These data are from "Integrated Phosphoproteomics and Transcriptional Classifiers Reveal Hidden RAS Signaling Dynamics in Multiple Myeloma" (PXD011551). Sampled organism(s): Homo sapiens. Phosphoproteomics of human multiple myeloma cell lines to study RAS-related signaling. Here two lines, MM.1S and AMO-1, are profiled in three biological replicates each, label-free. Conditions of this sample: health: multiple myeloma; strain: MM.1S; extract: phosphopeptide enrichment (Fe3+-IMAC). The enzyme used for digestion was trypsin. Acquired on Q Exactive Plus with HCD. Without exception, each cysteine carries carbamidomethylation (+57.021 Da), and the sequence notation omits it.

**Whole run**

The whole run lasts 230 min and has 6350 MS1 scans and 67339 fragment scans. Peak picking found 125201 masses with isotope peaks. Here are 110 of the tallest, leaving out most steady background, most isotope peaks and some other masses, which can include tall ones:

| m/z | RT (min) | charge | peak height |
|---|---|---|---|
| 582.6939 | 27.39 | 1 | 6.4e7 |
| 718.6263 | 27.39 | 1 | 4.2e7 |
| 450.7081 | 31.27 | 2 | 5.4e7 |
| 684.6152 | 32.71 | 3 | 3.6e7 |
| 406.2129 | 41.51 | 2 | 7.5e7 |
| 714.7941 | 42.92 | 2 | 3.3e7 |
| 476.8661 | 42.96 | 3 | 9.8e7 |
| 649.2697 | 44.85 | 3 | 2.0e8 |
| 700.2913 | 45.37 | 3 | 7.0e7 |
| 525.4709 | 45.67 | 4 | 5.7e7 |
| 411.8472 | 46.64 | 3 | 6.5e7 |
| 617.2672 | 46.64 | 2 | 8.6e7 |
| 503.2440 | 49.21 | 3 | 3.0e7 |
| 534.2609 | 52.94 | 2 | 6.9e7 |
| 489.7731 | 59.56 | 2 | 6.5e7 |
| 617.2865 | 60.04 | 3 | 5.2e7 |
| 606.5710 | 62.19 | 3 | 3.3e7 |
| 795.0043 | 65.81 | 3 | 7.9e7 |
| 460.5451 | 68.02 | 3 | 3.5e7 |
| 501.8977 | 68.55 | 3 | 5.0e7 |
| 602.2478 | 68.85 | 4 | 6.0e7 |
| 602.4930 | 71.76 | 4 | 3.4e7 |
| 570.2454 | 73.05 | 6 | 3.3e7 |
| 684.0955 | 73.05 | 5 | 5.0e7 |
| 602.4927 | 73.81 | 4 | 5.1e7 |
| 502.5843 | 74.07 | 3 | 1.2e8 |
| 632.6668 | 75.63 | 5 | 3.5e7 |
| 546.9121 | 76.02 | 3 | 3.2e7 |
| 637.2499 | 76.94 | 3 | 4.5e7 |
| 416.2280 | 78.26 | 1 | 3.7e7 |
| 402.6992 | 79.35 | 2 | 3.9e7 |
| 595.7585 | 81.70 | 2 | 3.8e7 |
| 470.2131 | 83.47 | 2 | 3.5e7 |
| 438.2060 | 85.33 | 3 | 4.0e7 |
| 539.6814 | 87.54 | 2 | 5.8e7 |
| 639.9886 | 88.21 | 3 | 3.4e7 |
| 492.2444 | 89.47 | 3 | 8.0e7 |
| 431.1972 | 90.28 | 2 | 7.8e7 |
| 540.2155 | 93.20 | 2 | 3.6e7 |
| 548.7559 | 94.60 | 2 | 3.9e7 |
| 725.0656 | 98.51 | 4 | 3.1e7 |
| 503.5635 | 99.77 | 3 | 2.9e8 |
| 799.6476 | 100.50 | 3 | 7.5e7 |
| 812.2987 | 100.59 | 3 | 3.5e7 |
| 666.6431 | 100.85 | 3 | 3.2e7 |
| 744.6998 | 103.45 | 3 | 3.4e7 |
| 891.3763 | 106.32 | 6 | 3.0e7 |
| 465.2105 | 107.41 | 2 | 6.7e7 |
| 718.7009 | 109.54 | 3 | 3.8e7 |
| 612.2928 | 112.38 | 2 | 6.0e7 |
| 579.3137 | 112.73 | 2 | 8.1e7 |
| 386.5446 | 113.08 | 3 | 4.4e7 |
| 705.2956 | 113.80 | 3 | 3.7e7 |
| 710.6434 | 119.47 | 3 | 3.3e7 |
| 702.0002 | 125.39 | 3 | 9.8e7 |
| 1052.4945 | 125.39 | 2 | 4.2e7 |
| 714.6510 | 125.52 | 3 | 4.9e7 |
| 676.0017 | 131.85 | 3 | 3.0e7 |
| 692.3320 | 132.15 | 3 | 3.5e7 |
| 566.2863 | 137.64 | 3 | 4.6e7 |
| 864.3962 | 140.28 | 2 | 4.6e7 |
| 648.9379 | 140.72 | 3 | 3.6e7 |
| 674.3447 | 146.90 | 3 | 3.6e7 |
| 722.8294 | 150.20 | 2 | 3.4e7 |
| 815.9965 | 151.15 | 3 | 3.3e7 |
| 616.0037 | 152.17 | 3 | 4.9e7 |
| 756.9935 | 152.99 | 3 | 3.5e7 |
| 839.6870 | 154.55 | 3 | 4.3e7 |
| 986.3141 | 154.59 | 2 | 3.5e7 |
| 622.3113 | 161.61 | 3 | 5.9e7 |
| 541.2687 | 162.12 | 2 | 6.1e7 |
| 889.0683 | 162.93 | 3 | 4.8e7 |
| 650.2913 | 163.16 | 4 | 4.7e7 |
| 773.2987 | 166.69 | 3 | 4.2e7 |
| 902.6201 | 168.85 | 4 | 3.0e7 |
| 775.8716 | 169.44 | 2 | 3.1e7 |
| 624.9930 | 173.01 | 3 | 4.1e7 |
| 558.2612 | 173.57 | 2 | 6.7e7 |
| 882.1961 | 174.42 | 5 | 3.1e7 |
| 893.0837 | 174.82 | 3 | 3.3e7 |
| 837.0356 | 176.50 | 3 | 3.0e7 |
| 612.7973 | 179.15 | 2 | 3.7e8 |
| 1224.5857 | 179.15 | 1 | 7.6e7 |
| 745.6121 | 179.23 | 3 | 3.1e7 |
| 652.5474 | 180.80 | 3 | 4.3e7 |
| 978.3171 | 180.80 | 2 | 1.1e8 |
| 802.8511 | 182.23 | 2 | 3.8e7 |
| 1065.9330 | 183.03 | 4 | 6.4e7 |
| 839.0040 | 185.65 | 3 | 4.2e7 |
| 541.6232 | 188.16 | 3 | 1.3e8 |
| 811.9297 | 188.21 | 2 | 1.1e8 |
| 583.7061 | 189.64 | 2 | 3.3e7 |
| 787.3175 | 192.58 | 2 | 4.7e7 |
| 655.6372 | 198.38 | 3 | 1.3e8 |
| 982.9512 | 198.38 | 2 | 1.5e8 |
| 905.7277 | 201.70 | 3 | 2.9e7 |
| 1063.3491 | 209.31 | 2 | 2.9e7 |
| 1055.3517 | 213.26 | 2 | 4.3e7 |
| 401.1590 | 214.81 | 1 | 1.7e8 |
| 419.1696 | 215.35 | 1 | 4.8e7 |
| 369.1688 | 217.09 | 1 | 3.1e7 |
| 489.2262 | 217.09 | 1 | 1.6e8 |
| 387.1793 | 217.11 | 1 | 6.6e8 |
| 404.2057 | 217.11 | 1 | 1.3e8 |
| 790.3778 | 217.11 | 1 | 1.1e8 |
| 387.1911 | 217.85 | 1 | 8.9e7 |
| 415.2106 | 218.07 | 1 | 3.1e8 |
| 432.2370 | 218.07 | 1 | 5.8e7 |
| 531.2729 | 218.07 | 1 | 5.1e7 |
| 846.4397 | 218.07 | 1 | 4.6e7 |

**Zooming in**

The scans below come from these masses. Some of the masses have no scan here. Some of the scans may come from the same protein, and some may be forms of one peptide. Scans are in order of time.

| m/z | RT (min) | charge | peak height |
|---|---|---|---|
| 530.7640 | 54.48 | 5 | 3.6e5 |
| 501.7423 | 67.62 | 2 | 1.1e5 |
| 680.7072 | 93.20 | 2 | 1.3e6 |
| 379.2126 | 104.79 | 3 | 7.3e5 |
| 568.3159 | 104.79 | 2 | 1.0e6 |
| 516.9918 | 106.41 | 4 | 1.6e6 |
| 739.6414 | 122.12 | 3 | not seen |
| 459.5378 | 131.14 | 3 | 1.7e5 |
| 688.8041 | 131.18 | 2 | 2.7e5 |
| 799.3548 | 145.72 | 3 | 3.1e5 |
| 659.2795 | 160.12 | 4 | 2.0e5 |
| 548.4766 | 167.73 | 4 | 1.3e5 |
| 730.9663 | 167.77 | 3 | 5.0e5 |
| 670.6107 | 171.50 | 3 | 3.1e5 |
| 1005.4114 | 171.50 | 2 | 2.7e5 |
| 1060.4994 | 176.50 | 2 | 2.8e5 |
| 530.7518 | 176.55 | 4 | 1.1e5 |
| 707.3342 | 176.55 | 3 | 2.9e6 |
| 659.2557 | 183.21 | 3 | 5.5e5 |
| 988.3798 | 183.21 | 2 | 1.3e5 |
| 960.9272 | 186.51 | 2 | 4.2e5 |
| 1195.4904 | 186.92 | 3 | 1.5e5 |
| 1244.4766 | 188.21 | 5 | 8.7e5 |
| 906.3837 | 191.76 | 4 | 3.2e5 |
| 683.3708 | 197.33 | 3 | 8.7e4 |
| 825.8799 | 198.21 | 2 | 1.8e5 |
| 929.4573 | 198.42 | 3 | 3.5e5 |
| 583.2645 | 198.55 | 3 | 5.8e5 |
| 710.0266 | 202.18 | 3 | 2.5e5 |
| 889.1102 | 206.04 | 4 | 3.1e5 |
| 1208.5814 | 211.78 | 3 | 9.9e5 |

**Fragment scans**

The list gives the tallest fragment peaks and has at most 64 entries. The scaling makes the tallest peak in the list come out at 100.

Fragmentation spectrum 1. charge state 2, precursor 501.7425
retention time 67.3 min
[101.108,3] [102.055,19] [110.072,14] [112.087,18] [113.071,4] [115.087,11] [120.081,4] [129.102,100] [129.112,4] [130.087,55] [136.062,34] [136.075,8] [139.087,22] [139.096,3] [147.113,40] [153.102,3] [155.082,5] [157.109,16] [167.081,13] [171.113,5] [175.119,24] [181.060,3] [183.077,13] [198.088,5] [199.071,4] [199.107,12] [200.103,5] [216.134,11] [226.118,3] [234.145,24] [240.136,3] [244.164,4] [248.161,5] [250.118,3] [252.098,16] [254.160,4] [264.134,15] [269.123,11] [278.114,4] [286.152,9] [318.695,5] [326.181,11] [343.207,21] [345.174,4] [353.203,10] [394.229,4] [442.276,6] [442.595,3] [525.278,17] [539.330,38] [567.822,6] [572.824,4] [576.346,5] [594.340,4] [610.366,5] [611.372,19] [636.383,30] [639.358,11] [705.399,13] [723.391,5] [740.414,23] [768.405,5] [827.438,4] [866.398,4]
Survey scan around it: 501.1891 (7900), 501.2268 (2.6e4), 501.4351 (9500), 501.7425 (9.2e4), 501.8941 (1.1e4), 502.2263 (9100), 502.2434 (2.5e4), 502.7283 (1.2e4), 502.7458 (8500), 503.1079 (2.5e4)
Candidate: AQS[Phospho]PPVPAR
Probability: 99%
Next best: none
Assigned peaks:
y5+	539.330
y6+	636.383
y1+	175.119
y3+	343.207
imm. R-NH3	112.087
y1-H2O+	157.109
b2-NH3+	183.077
y7-H3PO4+	705.399
b3-H3PO4+	269.123
y3-NH3+	326.181
y7-H3PO4++	353.203
y4+	442.276
y6++	318.695
b2+	200.103
imm. R	129.112

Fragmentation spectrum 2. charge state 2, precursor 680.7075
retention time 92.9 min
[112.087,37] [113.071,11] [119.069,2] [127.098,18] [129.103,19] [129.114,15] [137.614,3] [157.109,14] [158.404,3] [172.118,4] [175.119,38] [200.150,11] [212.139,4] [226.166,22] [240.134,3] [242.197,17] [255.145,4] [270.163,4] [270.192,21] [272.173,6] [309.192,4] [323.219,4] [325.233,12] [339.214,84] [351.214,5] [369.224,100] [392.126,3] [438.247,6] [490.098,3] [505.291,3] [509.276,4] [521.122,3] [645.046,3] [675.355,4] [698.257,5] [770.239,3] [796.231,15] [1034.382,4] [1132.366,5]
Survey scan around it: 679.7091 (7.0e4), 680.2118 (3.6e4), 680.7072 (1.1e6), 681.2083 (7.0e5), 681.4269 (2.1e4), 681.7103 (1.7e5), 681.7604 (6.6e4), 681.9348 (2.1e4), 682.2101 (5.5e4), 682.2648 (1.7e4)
Candidate: no confident match

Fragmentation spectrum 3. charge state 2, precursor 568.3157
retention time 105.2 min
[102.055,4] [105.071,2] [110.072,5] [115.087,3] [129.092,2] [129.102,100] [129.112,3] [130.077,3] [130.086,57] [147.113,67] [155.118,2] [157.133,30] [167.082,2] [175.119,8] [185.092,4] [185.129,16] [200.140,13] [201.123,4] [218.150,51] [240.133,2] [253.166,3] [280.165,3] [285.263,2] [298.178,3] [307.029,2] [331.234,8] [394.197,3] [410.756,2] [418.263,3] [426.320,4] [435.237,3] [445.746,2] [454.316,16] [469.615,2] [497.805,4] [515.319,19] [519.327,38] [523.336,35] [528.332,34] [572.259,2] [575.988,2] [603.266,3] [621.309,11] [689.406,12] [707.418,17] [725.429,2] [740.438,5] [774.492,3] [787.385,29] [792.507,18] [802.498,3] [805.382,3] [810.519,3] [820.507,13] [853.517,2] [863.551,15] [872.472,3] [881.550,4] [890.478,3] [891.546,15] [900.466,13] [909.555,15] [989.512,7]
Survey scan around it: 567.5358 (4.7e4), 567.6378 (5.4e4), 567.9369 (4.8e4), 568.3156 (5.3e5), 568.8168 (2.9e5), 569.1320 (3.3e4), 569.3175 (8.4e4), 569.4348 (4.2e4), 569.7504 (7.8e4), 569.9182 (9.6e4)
Candidate: ALIRS[Phospho]PSLAK
Probability: 99%
Next best: none
Assigned peaks:
y1-H2O+	129.102
y1+	147.113
y1-NH3+	130.086
y2+	218.150
prec-H3PO4++	519.327
b5-H3PO4+	523.336
a2+	157.133
b7-H2O+	787.385
y5+	515.319
b7-H3PO4+	707.418
b2+	185.129
b4+	454.316
b9-H3PO4+	891.546
b8-H3PO4+	820.507
y2-H2O+	200.140
b8-H2O+	900.466
b5+	621.309
y3+	331.234
b9+	989.512
y7-H3PO4+	740.438
y2-NH3+	201.123
a4+	426.320
int(PS)	185.092
y4+	418.263
int(PSL)	298.178
b7-H2O++	394.197
b7+	805.382
imm. R	129.112
int(PSL-H2O)	280.165
y8-H3PO4+	853.517
int(PS-H2O)	167.082
b8-H3PO4++	410.756

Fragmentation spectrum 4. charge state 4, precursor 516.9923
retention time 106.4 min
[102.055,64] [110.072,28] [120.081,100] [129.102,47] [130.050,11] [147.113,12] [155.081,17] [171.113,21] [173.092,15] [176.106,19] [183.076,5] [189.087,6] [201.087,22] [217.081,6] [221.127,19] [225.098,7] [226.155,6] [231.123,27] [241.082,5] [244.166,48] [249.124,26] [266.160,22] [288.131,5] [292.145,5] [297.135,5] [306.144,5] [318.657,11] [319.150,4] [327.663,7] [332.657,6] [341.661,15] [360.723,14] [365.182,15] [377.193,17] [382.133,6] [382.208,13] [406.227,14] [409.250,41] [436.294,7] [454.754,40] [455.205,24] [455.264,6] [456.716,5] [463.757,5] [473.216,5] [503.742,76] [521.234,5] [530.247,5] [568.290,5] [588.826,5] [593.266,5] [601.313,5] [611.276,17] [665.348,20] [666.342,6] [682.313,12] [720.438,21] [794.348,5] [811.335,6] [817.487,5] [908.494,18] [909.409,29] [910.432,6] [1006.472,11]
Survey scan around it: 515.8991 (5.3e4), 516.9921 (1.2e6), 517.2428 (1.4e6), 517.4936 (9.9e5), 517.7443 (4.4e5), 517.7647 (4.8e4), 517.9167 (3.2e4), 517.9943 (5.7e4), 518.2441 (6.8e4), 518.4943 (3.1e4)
Candidate: KHSEEAEFTPPLKCS[Phospho]PK
Probability: 99%
Next best: none
Assigned peaks:
imm. F	120.081
y8++	503.742
imm. E	102.055
y2+	244.166
y1-H2O+	129.102
y8-H3PO4++	454.754
imm. H	110.072
int(FT)	249.124
int(EA)	201.087
b2+	266.160
int(FT-CO)	221.127
y8-H3PO4+	908.494
b5+	611.276
int(EA-CO)	173.092
b6++	341.661
y7-H3PO4++	406.227
b6+	682.313
y1+	147.113
y8+	1006.472
int(HS)	225.098
int(PPLK)	436.294
int(SE-CO)	189.087
int(SE)	217.081
b6-H2O++	332.657
y2-H2O+	226.155
y4-H3PO4+	473.216
b5++	306.144
int(EA-H2O)	183.076
b5-H2O++	297.135
b9-H2O++	521.234
b5-H2O+	593.266
b9++	530.247
y5-H3PO4+	601.313

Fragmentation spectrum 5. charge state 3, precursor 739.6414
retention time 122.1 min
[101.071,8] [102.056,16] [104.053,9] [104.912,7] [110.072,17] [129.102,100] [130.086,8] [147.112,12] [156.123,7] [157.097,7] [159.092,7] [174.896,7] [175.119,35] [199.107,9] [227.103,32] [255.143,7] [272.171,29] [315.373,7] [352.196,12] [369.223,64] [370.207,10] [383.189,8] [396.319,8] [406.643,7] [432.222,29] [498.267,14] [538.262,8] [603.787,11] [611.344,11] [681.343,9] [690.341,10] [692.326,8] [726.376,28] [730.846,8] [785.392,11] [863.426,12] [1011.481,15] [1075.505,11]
Candidate: KTAS[Phospho]PEDSDMPDHDLEPPR
Probability: 80%
Next best: KTASPEDS[Phospho]DMPDHDLEPPR - 10%; KT[Phospho]ASPEDSDMPDHDLEPPR - 5%
The fragments leave the site open.
Assigned peaks, assuming the first:
y3+	369.223
y1+	175.119
int(PE)	227.103
y7++	432.222
y2+	272.171
y6+	726.376
imm. H	110.072
imm. E	102.056
y4+	498.267
y7+	863.426
y3-NH3+	352.196
y9+	1075.505
y10++	603.787
y5+	611.344
b4-H3PO4+	370.207
imm. M	104.053
int(PE-CO)	199.107
y9++	538.262
y2-NH3+	255.143

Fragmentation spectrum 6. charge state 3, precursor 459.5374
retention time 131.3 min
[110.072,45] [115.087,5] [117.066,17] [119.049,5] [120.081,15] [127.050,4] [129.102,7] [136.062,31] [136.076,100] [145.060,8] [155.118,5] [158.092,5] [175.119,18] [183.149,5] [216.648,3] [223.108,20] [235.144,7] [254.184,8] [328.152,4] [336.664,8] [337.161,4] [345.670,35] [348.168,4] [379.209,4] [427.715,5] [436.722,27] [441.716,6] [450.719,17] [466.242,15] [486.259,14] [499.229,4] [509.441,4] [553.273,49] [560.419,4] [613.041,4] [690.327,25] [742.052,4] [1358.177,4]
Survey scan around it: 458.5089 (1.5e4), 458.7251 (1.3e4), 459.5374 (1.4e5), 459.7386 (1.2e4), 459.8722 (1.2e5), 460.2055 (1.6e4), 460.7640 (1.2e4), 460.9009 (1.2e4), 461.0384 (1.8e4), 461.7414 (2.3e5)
Candidate: GSYVS[Phospho]IHSSGFR
Probability: 99%
Next best: none
Assigned peaks:
imm. Y	136.076
y5+	553.273
imm. H	110.072
y6++	345.670
y8-H3PO4++	436.722
y6+	690.327
y1+	175.119
a2+	117.066
imm. F	120.081
y4+	466.242
y9-H3PO4++	486.259
b2+	145.060
y6-H2O++	336.664
y1-NH3+	158.092
y3+	379.209
b2-H2O+	127.050

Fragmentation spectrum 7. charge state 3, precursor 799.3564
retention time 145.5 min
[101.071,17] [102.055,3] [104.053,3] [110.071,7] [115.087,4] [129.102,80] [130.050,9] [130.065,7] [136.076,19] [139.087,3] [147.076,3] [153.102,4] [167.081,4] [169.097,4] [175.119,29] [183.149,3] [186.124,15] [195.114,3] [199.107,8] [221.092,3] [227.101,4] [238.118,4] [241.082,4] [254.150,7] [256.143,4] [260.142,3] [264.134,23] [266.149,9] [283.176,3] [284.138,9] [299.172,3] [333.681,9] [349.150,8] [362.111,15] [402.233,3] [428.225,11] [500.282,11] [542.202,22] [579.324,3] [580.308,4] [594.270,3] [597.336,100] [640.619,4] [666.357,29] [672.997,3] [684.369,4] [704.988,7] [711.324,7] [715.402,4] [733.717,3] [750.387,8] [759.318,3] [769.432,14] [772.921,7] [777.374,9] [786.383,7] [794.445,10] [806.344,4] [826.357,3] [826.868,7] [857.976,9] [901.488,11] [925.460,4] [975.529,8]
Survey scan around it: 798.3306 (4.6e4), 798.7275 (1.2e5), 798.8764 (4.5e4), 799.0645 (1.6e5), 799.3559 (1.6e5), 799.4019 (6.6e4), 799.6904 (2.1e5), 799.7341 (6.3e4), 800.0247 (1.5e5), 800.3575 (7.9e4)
Candidate: GKPPS[Phospho]PTPWSGSNMKS[Phospho]PPVER
Probability: 45%
Next best: GKPPSPT[Phospho]PWSGSNMKS[Phospho]PPVER - 20%; GKPPS[Phospho]PT[Phospho]PWSGSNMKSPPVER - 5%; GKPPS[Phospho]PTPWSGS[Phospho]NMKSPPVER - 5%
The fragments leave the site open.
Assigned peaks, assuming the first:
y5+	597.336
y6-H3PO4+	666.357
y1+	175.119
b2+	186.124
int(PPS[Phospho])	362.111
y4+	500.282
y7-H3PO4+	794.445
y6-H3PO4++	333.681
y14-H3PO4++	777.374
b3-NH3+	266.149
b2-NH3+	169.097
y5-NH3+	580.308
imm. M	104.053
imm. E	102.055
b3+	283.176
y14++	826.357
y5++	299.172
y5-H2O+	579.324

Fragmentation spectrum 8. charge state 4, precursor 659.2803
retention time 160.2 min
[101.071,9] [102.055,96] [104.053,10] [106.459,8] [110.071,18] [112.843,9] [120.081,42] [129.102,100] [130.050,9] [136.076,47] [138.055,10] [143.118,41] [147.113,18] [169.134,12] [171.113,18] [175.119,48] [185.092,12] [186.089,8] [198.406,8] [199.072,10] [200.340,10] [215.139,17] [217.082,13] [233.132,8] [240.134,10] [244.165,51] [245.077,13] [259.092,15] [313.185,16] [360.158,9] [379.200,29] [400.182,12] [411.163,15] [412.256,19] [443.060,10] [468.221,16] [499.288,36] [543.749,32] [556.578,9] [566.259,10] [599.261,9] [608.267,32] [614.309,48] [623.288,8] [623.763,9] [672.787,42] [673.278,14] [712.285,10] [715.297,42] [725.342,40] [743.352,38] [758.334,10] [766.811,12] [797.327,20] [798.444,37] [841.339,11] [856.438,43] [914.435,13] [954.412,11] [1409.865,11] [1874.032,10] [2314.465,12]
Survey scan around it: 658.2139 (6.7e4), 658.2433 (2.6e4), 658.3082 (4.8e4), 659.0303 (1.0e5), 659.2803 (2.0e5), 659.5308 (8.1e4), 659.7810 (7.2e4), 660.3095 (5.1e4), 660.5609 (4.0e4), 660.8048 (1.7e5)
Candidate: SKDHFGLEGDEESTM[Oxidation]LEDSVS[Phospho]PK with an M+1 precursor
Probability: 99%
Next best: none
Assigned peaks:
y1-H2O+	129.102
imm. E	102.055
y2+	244.165
y6-H3PO4+	614.309
y8-H3PO4+	856.438
imm. F	120.081
b12++	672.787
int(GL-CO)	143.118
y7-H3PO4+	743.352
y5-H3PO4+	499.288
b11++	608.267
b10++	543.749
b21+++	797.327
y4-H3PO4+	412.256
y1+	147.113
imm. H	110.071
int(GL)	171.113
b4+	468.221
y3-H3PO4+	313.185
int(EE)	259.092
y3+	411.163
int(DE)	245.077
b8+	914.435
int(ES)	217.082
y8+	954.412
y7+	841.339
y6+	712.285
int(ES-H2O)	199.072
imm. M	104.053
b11-H2O++	599.261

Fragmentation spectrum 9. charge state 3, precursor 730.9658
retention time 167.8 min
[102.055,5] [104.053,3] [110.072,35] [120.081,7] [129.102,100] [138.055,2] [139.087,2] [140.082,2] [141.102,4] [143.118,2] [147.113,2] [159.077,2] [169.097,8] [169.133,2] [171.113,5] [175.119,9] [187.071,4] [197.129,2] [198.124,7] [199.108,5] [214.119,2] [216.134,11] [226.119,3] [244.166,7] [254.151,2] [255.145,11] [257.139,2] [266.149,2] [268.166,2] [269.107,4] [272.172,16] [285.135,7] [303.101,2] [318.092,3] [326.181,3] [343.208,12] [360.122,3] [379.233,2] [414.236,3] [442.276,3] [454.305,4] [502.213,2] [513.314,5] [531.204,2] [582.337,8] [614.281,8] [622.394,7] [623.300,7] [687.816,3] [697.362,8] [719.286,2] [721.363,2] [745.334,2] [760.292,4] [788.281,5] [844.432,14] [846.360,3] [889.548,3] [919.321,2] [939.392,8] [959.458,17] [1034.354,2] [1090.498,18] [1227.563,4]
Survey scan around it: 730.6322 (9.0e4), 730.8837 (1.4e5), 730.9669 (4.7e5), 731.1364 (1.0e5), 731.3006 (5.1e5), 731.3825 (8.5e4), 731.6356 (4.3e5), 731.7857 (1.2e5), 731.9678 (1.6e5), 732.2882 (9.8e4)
Candidate: SKGESDDFHMDFDS[Phospho]AVAPR
Probability: 99%
Next best: none
Assigned peaks:
imm. H	110.072
y10-H3PO4+	1090.498
y9-H3PO4+	959.458
y2+	272.172
y8-H3PO4+	844.432
y3+	343.208
b3-H2O+	255.145
b2+	216.134
y1+	175.119
y17-H3PO4++	939.392
int(AP)	169.097
y7-H3PO4+	697.362
y11-H3PO4++	614.281
y6-H3PO4+	582.337
int(FH)	285.135
b2-H2O+	198.124
imm. F	120.081
imm. E	102.055
y5+	513.314
b2-NH3+	199.108
int(AV)	171.113
int(AP-CO)	141.102
y11-H3PO4+	1227.563
int(GE)	187.071
int(HM)	269.107
y4+	442.276
y3-NH3+	326.181
int(SDD)	318.092
y12-H3PO4++	687.816
imm. M	104.053
y15-H3PO4++	846.360
int(FH-CO)	257.139
int(AV-CO)	143.118
int(GE-CO)	159.077
int(DFHM)	531.204
b7+	719.286
b9++	502.213
int(VAP)	268.166
y13-H3PO4++	745.334

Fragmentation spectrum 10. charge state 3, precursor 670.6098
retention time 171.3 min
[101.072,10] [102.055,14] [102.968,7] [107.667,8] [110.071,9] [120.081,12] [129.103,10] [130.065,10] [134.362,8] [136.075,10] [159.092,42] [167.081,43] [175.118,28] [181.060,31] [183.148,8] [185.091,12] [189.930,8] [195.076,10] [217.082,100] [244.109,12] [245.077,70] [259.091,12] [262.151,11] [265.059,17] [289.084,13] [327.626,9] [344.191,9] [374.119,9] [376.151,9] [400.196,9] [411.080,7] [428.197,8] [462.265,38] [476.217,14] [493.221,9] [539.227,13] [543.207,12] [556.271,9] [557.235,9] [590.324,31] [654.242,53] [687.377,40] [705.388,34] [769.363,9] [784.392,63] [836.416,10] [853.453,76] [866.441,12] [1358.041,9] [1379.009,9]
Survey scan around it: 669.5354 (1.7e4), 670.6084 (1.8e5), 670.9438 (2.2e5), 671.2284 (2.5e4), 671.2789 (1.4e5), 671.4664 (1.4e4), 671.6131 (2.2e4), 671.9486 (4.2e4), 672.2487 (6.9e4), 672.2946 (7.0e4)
Candidate: DEEPSGWEEPS[Phospho]PQSISR
Probability: 99%
Next best: none
Assigned peaks:
a2+	217.082
y8-H3PO4+	853.453
b2+	245.077
int(PS-H2O)	167.081
imm. W	159.092
y6+	687.377
y4+	462.265
y5+	590.324
y1+	175.118
int(PS[Phospho])	265.059
imm. E	102.055
y8++	476.217
int(PS)	185.091
int(EE)	259.091
int(GW)	244.109
y2+	262.151
imm. Q	101.072
int(PSGWE)	557.235
y10-H3PO4++	556.271
b3+	374.119
y6++	344.191

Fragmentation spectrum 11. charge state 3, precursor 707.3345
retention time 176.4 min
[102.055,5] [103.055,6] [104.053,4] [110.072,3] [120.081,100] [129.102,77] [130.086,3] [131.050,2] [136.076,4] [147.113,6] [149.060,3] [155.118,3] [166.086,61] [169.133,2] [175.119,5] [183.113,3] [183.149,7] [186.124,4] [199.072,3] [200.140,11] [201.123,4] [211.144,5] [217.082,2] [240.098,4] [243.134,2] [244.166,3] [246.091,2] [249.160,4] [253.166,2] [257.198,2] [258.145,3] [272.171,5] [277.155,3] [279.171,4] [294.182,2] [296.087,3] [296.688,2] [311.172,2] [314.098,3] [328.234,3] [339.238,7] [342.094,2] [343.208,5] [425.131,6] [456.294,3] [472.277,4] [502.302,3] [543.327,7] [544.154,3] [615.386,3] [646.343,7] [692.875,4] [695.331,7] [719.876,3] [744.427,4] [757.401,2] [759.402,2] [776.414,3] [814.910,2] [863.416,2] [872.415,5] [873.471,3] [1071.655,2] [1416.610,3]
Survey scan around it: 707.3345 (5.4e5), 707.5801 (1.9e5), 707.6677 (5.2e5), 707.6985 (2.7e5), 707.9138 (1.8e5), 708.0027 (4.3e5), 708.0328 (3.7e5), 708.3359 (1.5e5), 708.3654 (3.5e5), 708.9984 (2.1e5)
Candidate: AKKPIKYLEES[Phospho]DEDDLF
Probability: 99%
Next best: none
Assigned peaks:
imm. F	120.081
y1+	166.086
b2+	200.140
int(KPI)	339.238
int(PI-CO)	183.149
imm. E	102.055
int(PI)	211.144
b12-H3PO4++	692.875
int(PIKYLE)	744.427
imm. Y	136.076
int(YL-CO)	249.160
y2+	279.171
b3+	328.234
int(YL)	277.155
b2-NH3+	183.113
int(PIKY)	502.302
int(PIKYL)	615.386
b13-H3PO4++	757.401
b9+	1071.655
b14-H3PO4++	814.910
int(LE)	243.134
int(KK)	257.198

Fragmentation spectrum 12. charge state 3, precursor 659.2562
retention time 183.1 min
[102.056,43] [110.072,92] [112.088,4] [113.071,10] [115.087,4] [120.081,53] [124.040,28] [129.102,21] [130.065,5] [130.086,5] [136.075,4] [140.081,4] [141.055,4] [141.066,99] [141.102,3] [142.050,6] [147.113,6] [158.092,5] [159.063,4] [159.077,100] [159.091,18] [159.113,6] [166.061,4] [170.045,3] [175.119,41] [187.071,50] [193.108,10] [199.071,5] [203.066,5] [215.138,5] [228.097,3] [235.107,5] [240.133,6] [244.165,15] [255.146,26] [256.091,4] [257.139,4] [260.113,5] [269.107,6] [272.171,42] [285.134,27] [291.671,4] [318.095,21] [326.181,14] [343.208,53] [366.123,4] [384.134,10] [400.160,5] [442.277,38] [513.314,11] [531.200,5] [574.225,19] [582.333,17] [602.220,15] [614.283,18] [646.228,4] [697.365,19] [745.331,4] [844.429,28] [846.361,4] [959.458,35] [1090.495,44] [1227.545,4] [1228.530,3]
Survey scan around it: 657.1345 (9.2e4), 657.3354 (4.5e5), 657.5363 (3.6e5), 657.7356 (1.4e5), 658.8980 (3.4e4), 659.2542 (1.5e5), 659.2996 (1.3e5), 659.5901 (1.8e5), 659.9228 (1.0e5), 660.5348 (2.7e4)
Relative to scan 9, the neutral mass is about 215.13 Da lighter. Shared peaks include scan 9's y1+, y2+, y3+, y4+ and y5+.
Candidate: GESDDFHMDFDS[Phospho]AVAPR
Probability: 99%
Next best: none
Assigned peaks:
a2+	159.077
imm. H	110.072
y3+	343.208
imm. F	120.081
b2+	187.071
y10-H3PO4+	1090.495
imm. E	102.056
y2+	272.171
y1+	175.119
y4+	442.277
y9-H3PO4+	959.458
y8-H3PO4+	844.429
int(FH)	285.134
y2-NH3+	255.146
int(SDD)	318.095
y7-H3PO4+	697.365
y11-H3PO4++	614.283
y6-H3PO4+	582.333
y3-NH3+	326.181
y5+	513.314
int(HMD)	384.134
int(HM)	269.107
int(SD)	203.066
int(DFHM)	531.200
int(DFH)	400.160
y1-NH3+	158.092
b3-H2O+	256.091
imm. R-NH3	112.088
y13-H3PO4++	745.331
y15-H3PO4++	846.361
y6-H3PO4++	291.671
int(FH-CO)	257.139

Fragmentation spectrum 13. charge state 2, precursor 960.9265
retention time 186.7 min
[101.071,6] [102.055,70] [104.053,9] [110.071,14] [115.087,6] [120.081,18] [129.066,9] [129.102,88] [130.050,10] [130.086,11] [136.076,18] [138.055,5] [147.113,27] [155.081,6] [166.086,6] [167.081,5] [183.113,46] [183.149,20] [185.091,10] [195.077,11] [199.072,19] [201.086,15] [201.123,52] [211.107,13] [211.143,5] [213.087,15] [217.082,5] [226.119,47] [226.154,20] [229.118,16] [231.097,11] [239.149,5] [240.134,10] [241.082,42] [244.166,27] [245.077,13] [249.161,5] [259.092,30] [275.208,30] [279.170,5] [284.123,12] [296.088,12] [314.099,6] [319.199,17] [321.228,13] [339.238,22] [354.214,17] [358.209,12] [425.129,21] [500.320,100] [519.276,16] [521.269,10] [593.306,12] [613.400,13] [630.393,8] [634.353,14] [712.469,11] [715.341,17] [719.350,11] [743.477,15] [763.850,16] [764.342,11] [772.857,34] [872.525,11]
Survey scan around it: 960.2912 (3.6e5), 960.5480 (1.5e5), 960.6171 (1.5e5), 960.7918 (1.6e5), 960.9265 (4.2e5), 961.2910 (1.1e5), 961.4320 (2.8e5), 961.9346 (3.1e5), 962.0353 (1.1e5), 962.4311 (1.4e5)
Relative to scan 11, this peptide measures about 199.14 Da lighter. The peaks in common include scan 11's y1+ and y2+. Shifted by that mass: scan 11's b9+ to 872.525 (b7+ here).
Candidate: KPIKYLEES[Phospho]DEDDLF
Probability: 99%
Next best: none
Assigned peaks:
imm. E	102.055
b13-H3PO4++	772.857
b3+	339.238
b2+	226.154
imm. Y	136.076
imm. F	120.081
b12-H3PO4++	715.341
b6+	743.477
b3-H2O+	321.228
b10-H3PO4++	593.306
b12++	764.342
b7+	872.525
b5+	630.393
y1+	166.086
y2+	279.170

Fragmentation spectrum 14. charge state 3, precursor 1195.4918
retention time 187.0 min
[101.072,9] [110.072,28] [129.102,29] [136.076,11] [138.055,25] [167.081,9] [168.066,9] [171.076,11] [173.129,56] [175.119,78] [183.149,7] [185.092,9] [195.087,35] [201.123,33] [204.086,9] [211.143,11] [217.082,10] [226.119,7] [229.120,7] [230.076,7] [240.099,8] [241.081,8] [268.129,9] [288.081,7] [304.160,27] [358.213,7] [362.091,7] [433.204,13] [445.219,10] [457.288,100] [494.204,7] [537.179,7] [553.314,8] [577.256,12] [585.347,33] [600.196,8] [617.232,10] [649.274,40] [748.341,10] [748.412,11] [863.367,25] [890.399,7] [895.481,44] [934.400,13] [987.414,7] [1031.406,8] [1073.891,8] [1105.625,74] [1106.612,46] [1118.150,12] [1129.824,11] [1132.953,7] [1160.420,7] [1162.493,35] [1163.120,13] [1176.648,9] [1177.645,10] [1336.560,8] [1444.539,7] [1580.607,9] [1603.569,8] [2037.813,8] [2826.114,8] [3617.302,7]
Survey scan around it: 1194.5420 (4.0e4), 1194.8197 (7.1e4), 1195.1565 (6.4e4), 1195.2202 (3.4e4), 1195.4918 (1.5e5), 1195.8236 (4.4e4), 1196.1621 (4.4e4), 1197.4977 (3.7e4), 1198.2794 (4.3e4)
Candidate: HGS[Phospho]S[Phospho]RSVVDMDLDDTDDGDDNAPLFYQPGKR with an M+2 precursor
Probability: 30%
Next best: HGS[Phospho]SRS[Phospho]VVDMDLDDTDDGDDNAPLFYQPGKR with an M+2 precursor - 30%; HGSS[Phospho]RS[Phospho]VVDMDLDDTDDGDDNAPLFYQPGKR with an M+2 precursor - 25%
The fragments leave the site open.
Assigned peaks, assuming the first:
y4+	457.288
y1+	175.119
y9+	1105.625
y7+	895.481
b2+	195.087
int(DL-CO)	201.123
y5+	585.347
imm. H	110.072
int(PL)	211.143
y6+	748.412
imm. Y	136.076
y10+ isotope	1177.645
int(DT)	217.082
b11-H3PO4++	617.232
y10+	1176.648
imm. Q	101.072
y9++	553.314
b10-NH3++	600.196
int(PL-CO)	183.149
b9-H3PO4+	987.414
int(QP)	226.119
b9-H3PO4++	494.204
b3+	362.091
int(PLF)	358.213
b12+	1444.539
int(DL)	229.120
int(DN)	230.076

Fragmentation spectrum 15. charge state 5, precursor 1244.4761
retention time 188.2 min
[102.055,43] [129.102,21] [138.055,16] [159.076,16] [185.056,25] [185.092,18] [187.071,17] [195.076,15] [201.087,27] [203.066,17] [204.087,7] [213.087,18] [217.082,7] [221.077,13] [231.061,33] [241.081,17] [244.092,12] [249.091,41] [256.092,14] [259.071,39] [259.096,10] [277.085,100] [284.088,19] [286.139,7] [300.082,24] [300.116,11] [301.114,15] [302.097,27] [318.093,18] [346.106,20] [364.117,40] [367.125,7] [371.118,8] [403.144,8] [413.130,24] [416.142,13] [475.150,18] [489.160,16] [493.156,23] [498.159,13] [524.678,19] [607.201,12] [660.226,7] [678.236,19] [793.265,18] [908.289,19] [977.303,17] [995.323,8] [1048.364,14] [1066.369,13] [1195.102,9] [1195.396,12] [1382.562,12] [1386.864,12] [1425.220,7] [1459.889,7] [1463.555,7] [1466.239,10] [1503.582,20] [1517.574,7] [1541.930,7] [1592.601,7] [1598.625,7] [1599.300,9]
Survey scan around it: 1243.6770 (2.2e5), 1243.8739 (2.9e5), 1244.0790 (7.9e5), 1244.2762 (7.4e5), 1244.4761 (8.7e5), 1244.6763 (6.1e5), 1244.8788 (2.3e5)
Candidate: no peptide assigned

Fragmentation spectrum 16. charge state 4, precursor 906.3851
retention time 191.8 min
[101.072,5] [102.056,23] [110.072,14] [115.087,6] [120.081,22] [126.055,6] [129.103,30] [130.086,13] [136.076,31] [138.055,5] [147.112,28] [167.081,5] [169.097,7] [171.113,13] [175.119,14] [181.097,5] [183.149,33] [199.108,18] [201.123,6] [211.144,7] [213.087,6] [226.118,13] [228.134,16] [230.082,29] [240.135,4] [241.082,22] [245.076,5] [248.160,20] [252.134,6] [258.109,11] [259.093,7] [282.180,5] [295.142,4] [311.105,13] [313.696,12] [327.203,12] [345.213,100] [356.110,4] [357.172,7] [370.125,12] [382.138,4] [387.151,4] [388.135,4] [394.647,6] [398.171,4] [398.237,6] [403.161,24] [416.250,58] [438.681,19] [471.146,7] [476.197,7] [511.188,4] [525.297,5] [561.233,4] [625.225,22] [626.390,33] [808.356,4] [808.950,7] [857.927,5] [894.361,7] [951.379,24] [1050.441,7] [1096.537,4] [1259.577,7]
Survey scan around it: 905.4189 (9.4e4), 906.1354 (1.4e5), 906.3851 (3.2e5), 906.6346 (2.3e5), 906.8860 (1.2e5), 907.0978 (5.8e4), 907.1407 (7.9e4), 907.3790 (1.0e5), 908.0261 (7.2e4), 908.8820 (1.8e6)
Candidate: YM[Oxidation]AENPTAGVVQEEEEDNLEYDS[Phospho]DGNPIAPTK with an M+1 precursor
Probability: 90%
Next best: none
Assigned peaks:
y3+	345.213
y4+	416.250
int(PI-CO)	183.149
y6+	626.390
imm. Y	136.076
y1-H2O+	129.103
y1+	147.112
b9+	951.379
imm. E	102.056
int(EE-H2O)	241.082
b5+	625.225
y2+	248.160
int(PT)	199.108
int(VQ)	228.134
y1-NH3+	130.086
b2+	311.105
int(PT-CO)	171.113
y6++	313.696
y3-H2O+	327.203
int(EEE-H2O)	370.125
int(QE)	258.109
b12-H2O+	1259.577
int(PI)	211.144
b10+	1050.441
int(AP)	169.097
int(EE)	259.093
b8+	894.361
y4-H2O+	398.237
int(PT-H2O)	181.097
int(PIA)	282.180
imm. Q	101.072
int(ED)	245.076
b5-CH4SO+	561.233
int(EEE)	388.135
b4+	511.188
y11-H3PO4+	1096.537
b3+	382.138
int(QEE)	387.151

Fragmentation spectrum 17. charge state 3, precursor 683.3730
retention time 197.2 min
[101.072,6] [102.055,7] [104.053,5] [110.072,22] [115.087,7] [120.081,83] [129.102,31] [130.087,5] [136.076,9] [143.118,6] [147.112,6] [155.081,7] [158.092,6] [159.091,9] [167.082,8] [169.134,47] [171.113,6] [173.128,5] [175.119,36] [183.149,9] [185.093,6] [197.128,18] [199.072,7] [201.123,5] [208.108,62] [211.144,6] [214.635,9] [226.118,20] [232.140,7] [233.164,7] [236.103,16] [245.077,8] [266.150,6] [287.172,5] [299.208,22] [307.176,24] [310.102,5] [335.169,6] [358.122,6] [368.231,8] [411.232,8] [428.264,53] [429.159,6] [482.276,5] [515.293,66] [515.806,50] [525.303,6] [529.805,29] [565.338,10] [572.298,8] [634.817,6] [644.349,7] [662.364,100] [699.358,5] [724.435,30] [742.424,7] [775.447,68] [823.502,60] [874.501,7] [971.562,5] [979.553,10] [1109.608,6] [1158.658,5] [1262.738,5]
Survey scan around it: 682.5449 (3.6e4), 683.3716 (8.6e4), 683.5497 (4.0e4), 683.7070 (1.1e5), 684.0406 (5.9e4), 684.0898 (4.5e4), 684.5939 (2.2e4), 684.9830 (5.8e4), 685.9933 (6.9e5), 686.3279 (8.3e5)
Candidate: KGLPLGSAVS[Phospho]SPVLFSPVGR
Probability: 55%
Next best: KGLPLGSAVSS[Phospho]PVLFSPVGR - 45%
The fragments leave the site open.
Assigned peaks, assuming the first:
y6+	662.364
imm. F	120.081
y7+	775.447
y5+	515.293
b9+	823.502
y4+	428.264
int(PV-CO)	169.134
y1+	175.119
b8+	724.435
y10++	529.805
b3+	299.208
int(PV)	197.128
b11-H3PO4+	979.553
int(LP-CO)	183.149
y4++	214.635
int(SP-H2O)	167.082
y4-NH3+	411.232
y6-H2O+	644.349
y2+	232.140
int(SP)	185.093
int(PLGSAV)	525.303
int(GL-CO)	143.118
int(LP)	211.144
int(GL)	171.113
y1-NH3+	158.092
y9+	971.562

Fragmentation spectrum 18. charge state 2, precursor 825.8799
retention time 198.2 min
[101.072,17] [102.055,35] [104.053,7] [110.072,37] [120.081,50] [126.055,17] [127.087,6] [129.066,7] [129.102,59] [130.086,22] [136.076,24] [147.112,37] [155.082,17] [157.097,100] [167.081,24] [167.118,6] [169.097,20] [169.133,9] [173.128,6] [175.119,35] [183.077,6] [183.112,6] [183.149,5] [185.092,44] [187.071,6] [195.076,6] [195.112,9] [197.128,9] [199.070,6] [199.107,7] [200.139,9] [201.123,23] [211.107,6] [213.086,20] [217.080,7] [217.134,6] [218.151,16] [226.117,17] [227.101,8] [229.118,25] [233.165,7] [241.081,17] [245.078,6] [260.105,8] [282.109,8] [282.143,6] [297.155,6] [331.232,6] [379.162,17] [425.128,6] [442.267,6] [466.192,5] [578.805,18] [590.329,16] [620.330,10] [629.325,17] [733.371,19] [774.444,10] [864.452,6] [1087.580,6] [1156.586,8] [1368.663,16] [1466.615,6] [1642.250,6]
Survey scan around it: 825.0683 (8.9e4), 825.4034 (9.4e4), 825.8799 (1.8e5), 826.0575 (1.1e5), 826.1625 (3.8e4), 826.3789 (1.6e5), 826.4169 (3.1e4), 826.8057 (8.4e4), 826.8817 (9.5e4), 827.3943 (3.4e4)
Candidate: SPPDS[Phospho]PTDALMQLAK
Probability: 99%
Next best: none
Assigned peaks:
a2+	157.097
y1-H2O+	129.102
b2+	185.092
y1+	147.112
b2-H2O+	167.081
y2-NH3+	201.123
y1-NH3+	130.086
int(PD)	213.086
y14-H3PO4++	733.371
y11-H3PO4++	578.805
b4-H2O+	379.162
imm. Q	101.072
y2+	218.151
y5+	590.329
y13-H3PO4+	1368.663
y7+	774.444
int(PP)	195.112
y2-H2O+	200.139
y11-H3PO4+	1156.586
int(MQ)	260.105
imm. M	104.053
int(TD)	217.080
int(PT)	199.107
y3+	331.232
b3+	282.143
int(PP-CO)	167.118
int(DA)	187.071
y4-NH3+	442.267
y10+	1087.580
int(TD-H2O)	199.070
b5-H3PO4+	466.192

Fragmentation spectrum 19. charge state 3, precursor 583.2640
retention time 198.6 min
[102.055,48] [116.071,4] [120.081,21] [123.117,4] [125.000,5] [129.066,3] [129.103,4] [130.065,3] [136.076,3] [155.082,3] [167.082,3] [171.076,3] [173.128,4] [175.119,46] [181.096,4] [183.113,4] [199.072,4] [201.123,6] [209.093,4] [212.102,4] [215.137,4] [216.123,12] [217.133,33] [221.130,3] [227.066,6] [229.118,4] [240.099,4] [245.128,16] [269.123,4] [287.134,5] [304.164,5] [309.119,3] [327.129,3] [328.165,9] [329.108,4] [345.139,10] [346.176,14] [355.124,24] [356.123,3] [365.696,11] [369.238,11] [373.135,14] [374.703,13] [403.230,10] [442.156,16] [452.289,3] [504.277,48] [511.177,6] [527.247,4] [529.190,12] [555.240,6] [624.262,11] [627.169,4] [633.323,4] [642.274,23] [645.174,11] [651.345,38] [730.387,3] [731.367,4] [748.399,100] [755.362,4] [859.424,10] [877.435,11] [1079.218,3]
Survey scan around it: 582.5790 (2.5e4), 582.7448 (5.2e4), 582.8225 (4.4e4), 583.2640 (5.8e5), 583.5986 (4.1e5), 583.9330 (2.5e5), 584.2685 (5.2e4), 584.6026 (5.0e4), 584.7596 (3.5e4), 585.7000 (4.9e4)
Candidate: SSS[Phospho]TSDILEPFTVER
Probability: 30%
Next best: SS[Phospho]STSDILEPFTVER - 25%; SSST[Phospho]SDILEPFTVER - 20%; S[Phospho]SSTSDILEPFTVER - 20%
The fragments leave the site open.
Assigned peaks, assuming the first:
y6+	748.399
y4+	504.277
imm. E	102.055
y1+	175.119
y5+	651.345
int(PF-CO)	217.133
imm. F	120.081
int(PF)	245.128
int(PFT)	346.176
y6++	374.703
b6+	645.174
y7+	877.435
y6-H2O++	365.696
b4-H3PO4+	345.139
y7-H2O+	859.424
y3+	403.230
int(PFT-H2O)	328.165
int(TV)	201.123
y2-NH3+	287.134
y2+	304.164
b6-H2O+	627.169
y6-NH3+	731.367
int(DI)	229.118
int(TV-CO)	173.128
int(TV-H2O)	183.113
y6-H2O+	730.387

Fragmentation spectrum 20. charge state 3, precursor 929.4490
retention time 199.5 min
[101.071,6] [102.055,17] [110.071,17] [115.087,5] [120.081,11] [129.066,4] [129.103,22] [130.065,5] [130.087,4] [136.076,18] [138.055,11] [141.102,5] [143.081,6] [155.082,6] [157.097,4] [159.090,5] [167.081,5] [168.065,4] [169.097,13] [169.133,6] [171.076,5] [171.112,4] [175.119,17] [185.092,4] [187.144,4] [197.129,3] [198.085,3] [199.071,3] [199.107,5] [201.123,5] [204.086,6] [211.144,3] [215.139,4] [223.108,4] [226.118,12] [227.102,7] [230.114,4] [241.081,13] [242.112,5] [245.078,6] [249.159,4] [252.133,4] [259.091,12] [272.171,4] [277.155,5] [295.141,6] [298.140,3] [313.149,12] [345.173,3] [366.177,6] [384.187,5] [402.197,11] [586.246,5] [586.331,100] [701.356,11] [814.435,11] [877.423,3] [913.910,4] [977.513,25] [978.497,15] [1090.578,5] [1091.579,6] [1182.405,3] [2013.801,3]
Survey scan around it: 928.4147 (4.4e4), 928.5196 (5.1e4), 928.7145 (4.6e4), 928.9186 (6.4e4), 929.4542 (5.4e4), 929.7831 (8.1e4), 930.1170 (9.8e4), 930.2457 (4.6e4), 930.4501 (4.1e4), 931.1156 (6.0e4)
Candidate: AASTAPSSTSTPAASS[Phospho]AGLIYIDPSNLR
Probability: 30%
Next best: AASTAPSSTSTPAAS[Phospho]SAGLIYIDPSNLR - 20%; AASTAPSSTST[Phospho]PAASSAGLIYIDPSNLR - 15%; AASTAPSSTS[Phospho]TPAASSAGLIYIDPSNLR - 10%
The fragments leave the site open.
Assigned peaks, assuming the first:
y5+	586.331
y8+	977.513
imm. Y	136.076
y1+	175.119
int(AP)	169.097
b4-H2O+	313.149
y6+	701.356
b5+	402.197
y7+	814.435
int(AG-CO)	101.071
b2+	143.081
y9+ isotope	1091.579
int(PS-H2O)	167.081
a2+	115.087
y9+	1090.578
int(AP-CO)	141.102
int(TP)	199.107
b5-H2O+	384.187
int(IY)	277.155
int(AG)	129.066
b3+	230.114
int(GL)	171.112
int(IY-CO)	249.159
int(PS)	185.092
int(PS-CO)	157.097

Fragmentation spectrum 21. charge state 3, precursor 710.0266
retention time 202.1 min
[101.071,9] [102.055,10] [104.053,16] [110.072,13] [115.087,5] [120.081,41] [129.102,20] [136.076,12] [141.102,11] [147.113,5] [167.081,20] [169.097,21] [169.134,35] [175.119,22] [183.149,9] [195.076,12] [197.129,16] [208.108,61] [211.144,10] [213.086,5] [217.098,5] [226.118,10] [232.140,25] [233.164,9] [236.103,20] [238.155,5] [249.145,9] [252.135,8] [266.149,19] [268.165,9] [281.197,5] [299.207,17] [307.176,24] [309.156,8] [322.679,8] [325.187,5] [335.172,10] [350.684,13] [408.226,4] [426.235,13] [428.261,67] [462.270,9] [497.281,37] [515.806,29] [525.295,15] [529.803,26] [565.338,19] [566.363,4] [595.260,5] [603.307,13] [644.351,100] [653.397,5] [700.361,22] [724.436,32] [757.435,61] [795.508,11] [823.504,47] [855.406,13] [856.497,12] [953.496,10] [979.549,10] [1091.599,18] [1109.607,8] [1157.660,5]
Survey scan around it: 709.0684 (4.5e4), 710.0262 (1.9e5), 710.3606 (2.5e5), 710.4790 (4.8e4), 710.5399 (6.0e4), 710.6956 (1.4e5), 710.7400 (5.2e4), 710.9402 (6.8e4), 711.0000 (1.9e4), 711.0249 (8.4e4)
Candidate: KGLPLGSAVSS[Phospho]PVLFS[Phospho]PVGR
Probability: 75%
Next best: KGLPLGSAVS[Phospho]SPVLFS[Phospho]PVGR - 20%
The fragments leave the site open.
Assigned peaks, assuming the first:
y6-H3PO4+	644.351
y4+	428.261
y7-H3PO4+	757.435
b9+	823.504
imm. F	120.081
y5-H3PO4+	497.281
int(PV-CO)	169.134
b8+	724.436
y2+	232.140
y1+	175.119
b2-NH3+	169.097
b3+	299.207
int(PV)	197.129
y7+	855.406
int(PLGSA)	426.235
y8-H3PO4+	856.497
b3-H2O++	141.102
a9+	795.508
b11-H3PO4+	979.549
int(LP)	211.144
y5-H3PO4++	249.145
int(GLP)	268.165
int(LP-CO)	183.149
y6-H3PO4++	322.679
y5+	595.260
b3-H2O+	281.197
b7+	653.397
b6+	566.363

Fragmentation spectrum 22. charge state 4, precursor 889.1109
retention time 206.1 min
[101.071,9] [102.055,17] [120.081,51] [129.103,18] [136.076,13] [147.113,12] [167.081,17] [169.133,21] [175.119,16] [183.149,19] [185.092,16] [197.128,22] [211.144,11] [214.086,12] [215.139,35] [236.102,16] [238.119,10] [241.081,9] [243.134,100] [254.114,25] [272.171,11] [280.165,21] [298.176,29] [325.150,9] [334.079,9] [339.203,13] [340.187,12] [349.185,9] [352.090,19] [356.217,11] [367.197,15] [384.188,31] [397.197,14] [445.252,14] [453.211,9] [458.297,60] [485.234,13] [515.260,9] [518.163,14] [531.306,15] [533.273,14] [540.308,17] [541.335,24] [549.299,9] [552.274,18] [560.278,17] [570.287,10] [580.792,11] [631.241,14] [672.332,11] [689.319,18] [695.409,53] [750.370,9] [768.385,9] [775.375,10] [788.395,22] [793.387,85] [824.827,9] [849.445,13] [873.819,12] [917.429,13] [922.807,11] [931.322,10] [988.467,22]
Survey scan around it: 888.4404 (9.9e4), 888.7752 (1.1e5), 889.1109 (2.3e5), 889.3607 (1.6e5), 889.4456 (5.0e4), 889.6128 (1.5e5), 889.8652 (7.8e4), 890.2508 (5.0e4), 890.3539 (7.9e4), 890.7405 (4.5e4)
Candidate: QQFHS[Phospho]KPVDS[Phospho]DSDDDPLEAFM[Oxidation]AEVEDQAAR
Probability: 35%
Next best: QQFHS[Phospho]KPVDSDS[Phospho]DDDPLEAFM[Oxidation]AEVEDQAAR - 30%; QQFHSKPVDS[Phospho]DS[Phospho]DDDPLEAFM[Oxidation]AEVEDQAAR - 20%
The fragments leave the site open.
Assigned peaks, assuming the first:
imm. F	120.081
y9+	988.467
y7+	788.395
y6+	689.319
imm. E	102.055
y5+	560.278
y1+	175.119
y4+	445.252
y8+	917.429
b14++	873.819
b15-NH3++	922.807
b15++	931.322
a1+	101.071
b14-H3PO4++	824.827

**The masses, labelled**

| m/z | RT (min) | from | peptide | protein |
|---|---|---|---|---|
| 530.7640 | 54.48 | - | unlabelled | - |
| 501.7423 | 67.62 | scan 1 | AQS[Phospho]PPVPAR | CSPP1 |
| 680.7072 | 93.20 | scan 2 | unlabelled | - |
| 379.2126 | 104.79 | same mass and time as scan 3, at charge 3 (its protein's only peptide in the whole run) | ALIRS[Phospho]PSLAK | LDLRAP1 (rests on one peptide) |
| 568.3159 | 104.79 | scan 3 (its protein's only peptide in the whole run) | ALIRS[Phospho]PSLAK | LDLRAP1 (rests on one peptide) |
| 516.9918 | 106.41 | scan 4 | KHSEEAEFTPPLKCS[Phospho]PK | POLR1F |
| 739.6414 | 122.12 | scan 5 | KTAS[Phospho]PEDSDMPDHDLEPPR (site uncertain) | UBR5 |
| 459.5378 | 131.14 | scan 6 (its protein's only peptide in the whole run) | GSYVS[Phospho]IHSSGFR | DDX39A (or a close relative) (rests on one peptide) |
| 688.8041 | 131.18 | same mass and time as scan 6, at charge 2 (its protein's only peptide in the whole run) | GSYVS[Phospho]IHSSGFR | DDX39A (or a close relative) (rests on one peptide) |
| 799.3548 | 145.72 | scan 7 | GKPPS[Phospho]PTPWSGSNMKS[Phospho]PPVER (only a guess) | CCDC61, if the peptide is right |
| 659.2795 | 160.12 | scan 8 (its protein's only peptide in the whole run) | SKDHFGLEGDEESTM[Oxidation]LEDSVS[Phospho]PK with an M+1 precursor | TLN1 (or a close relative) (rests on one peptide) |
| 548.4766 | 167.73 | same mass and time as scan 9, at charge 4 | SKGESDDFHMDFDS[Phospho]AVAPR | TOP2A |
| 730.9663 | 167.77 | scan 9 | SKGESDDFHMDFDS[Phospho]AVAPR | TOP2A |
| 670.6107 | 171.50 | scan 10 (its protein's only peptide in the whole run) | DEEPSGWEEPS[Phospho]PQSISR | TNRC6B (rests on one peptide) |
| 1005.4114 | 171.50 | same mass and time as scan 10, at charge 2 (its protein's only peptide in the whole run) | DEEPSGWEEPS[Phospho]PQSISR | TNRC6B (rests on one peptide) |
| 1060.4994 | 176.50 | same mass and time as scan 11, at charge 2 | AKKPIKYLEES[Phospho]DEDDLF | TOP2A |
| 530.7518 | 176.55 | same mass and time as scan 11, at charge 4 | AKKPIKYLEES[Phospho]DEDDLF | TOP2A |
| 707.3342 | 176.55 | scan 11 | AKKPIKYLEES[Phospho]DEDDLF | TOP2A |
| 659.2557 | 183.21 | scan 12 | GESDDFHMDFDS[Phospho]AVAPR | TOP2A |
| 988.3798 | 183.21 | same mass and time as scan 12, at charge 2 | GESDDFHMDFDS[Phospho]AVAPR | TOP2A |
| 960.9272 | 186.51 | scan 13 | KPIKYLEES[Phospho]DEDDLF | TOP2A |
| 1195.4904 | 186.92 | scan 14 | HGS[Phospho]S[Phospho]RSVVDMDLDDTDDGDDNAPLFYQPGKR with an M+2 precursor (site uncertain) | UBR5 |
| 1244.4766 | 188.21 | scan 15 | unlabelled | - |
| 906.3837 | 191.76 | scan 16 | YM[Oxidation]AENPTAGVVQEEEEDNLEYDS[Phospho]DGNPIAPTK with an M+1 precursor | DDX42 |
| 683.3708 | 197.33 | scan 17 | KGLPLGSAVS[Phospho]SPVLFSPVGR (site uncertain) | NUP133 |
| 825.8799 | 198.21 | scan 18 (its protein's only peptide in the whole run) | SPPDS[Phospho]PTDALMQLAK | TLN1 (rests on one peptide) |
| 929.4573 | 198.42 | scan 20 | AASTAPSSTSTPAASS[Phospho]AGLIYIDPSNLR (only a guess) | UBR5, if the peptide is right |
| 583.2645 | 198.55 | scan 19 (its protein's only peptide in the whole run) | SSS[Phospho]TSDILEPFTVER (site uncertain) | RALGAPA1 (rests on one peptide) |
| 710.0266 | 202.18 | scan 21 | KGLPLGSAVSS[Phospho]PVLFS[Phospho]PVGR (site uncertain) | NUP133 |
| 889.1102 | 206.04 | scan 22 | QQFHS[Phospho]KPVDS[Phospho]DSDDDPLEAFM[Oxidation]AEVEDQAAR (site uncertain) | DDX42 |
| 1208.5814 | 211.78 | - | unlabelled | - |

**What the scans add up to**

- Scans 5 and 14: 2 peptides of E3 ubiquitin-protein ligase UBR5 (UBR5, O95071). These scans cover residues 1305-1323 and 2481-2511 of its 2799 residues. Scan 20 may belong here too.
- Scans 8 and 18: 2 peptides of Isoform 2 of Talin-1 (TLN1, Q9Y490-2). These scans cover residues 405-427 and 676-690 of its 2558 residues. 1 of the peptides could also come from a close relative.
- Scans 9, 11, 12 and 13: 4 peptides of DNA topoisomerase 2-alpha (TOP2A, P11388). These scans cover residues 1491-1509 and 1515-1531 of its 1531 residues.
- Scans 16 and 22: 2 peptides of ATP-dependent RNA helicase DDX42 (DDX42, Q86XP3). These scans cover residues 100-129 and 163-194 of its 938 residues.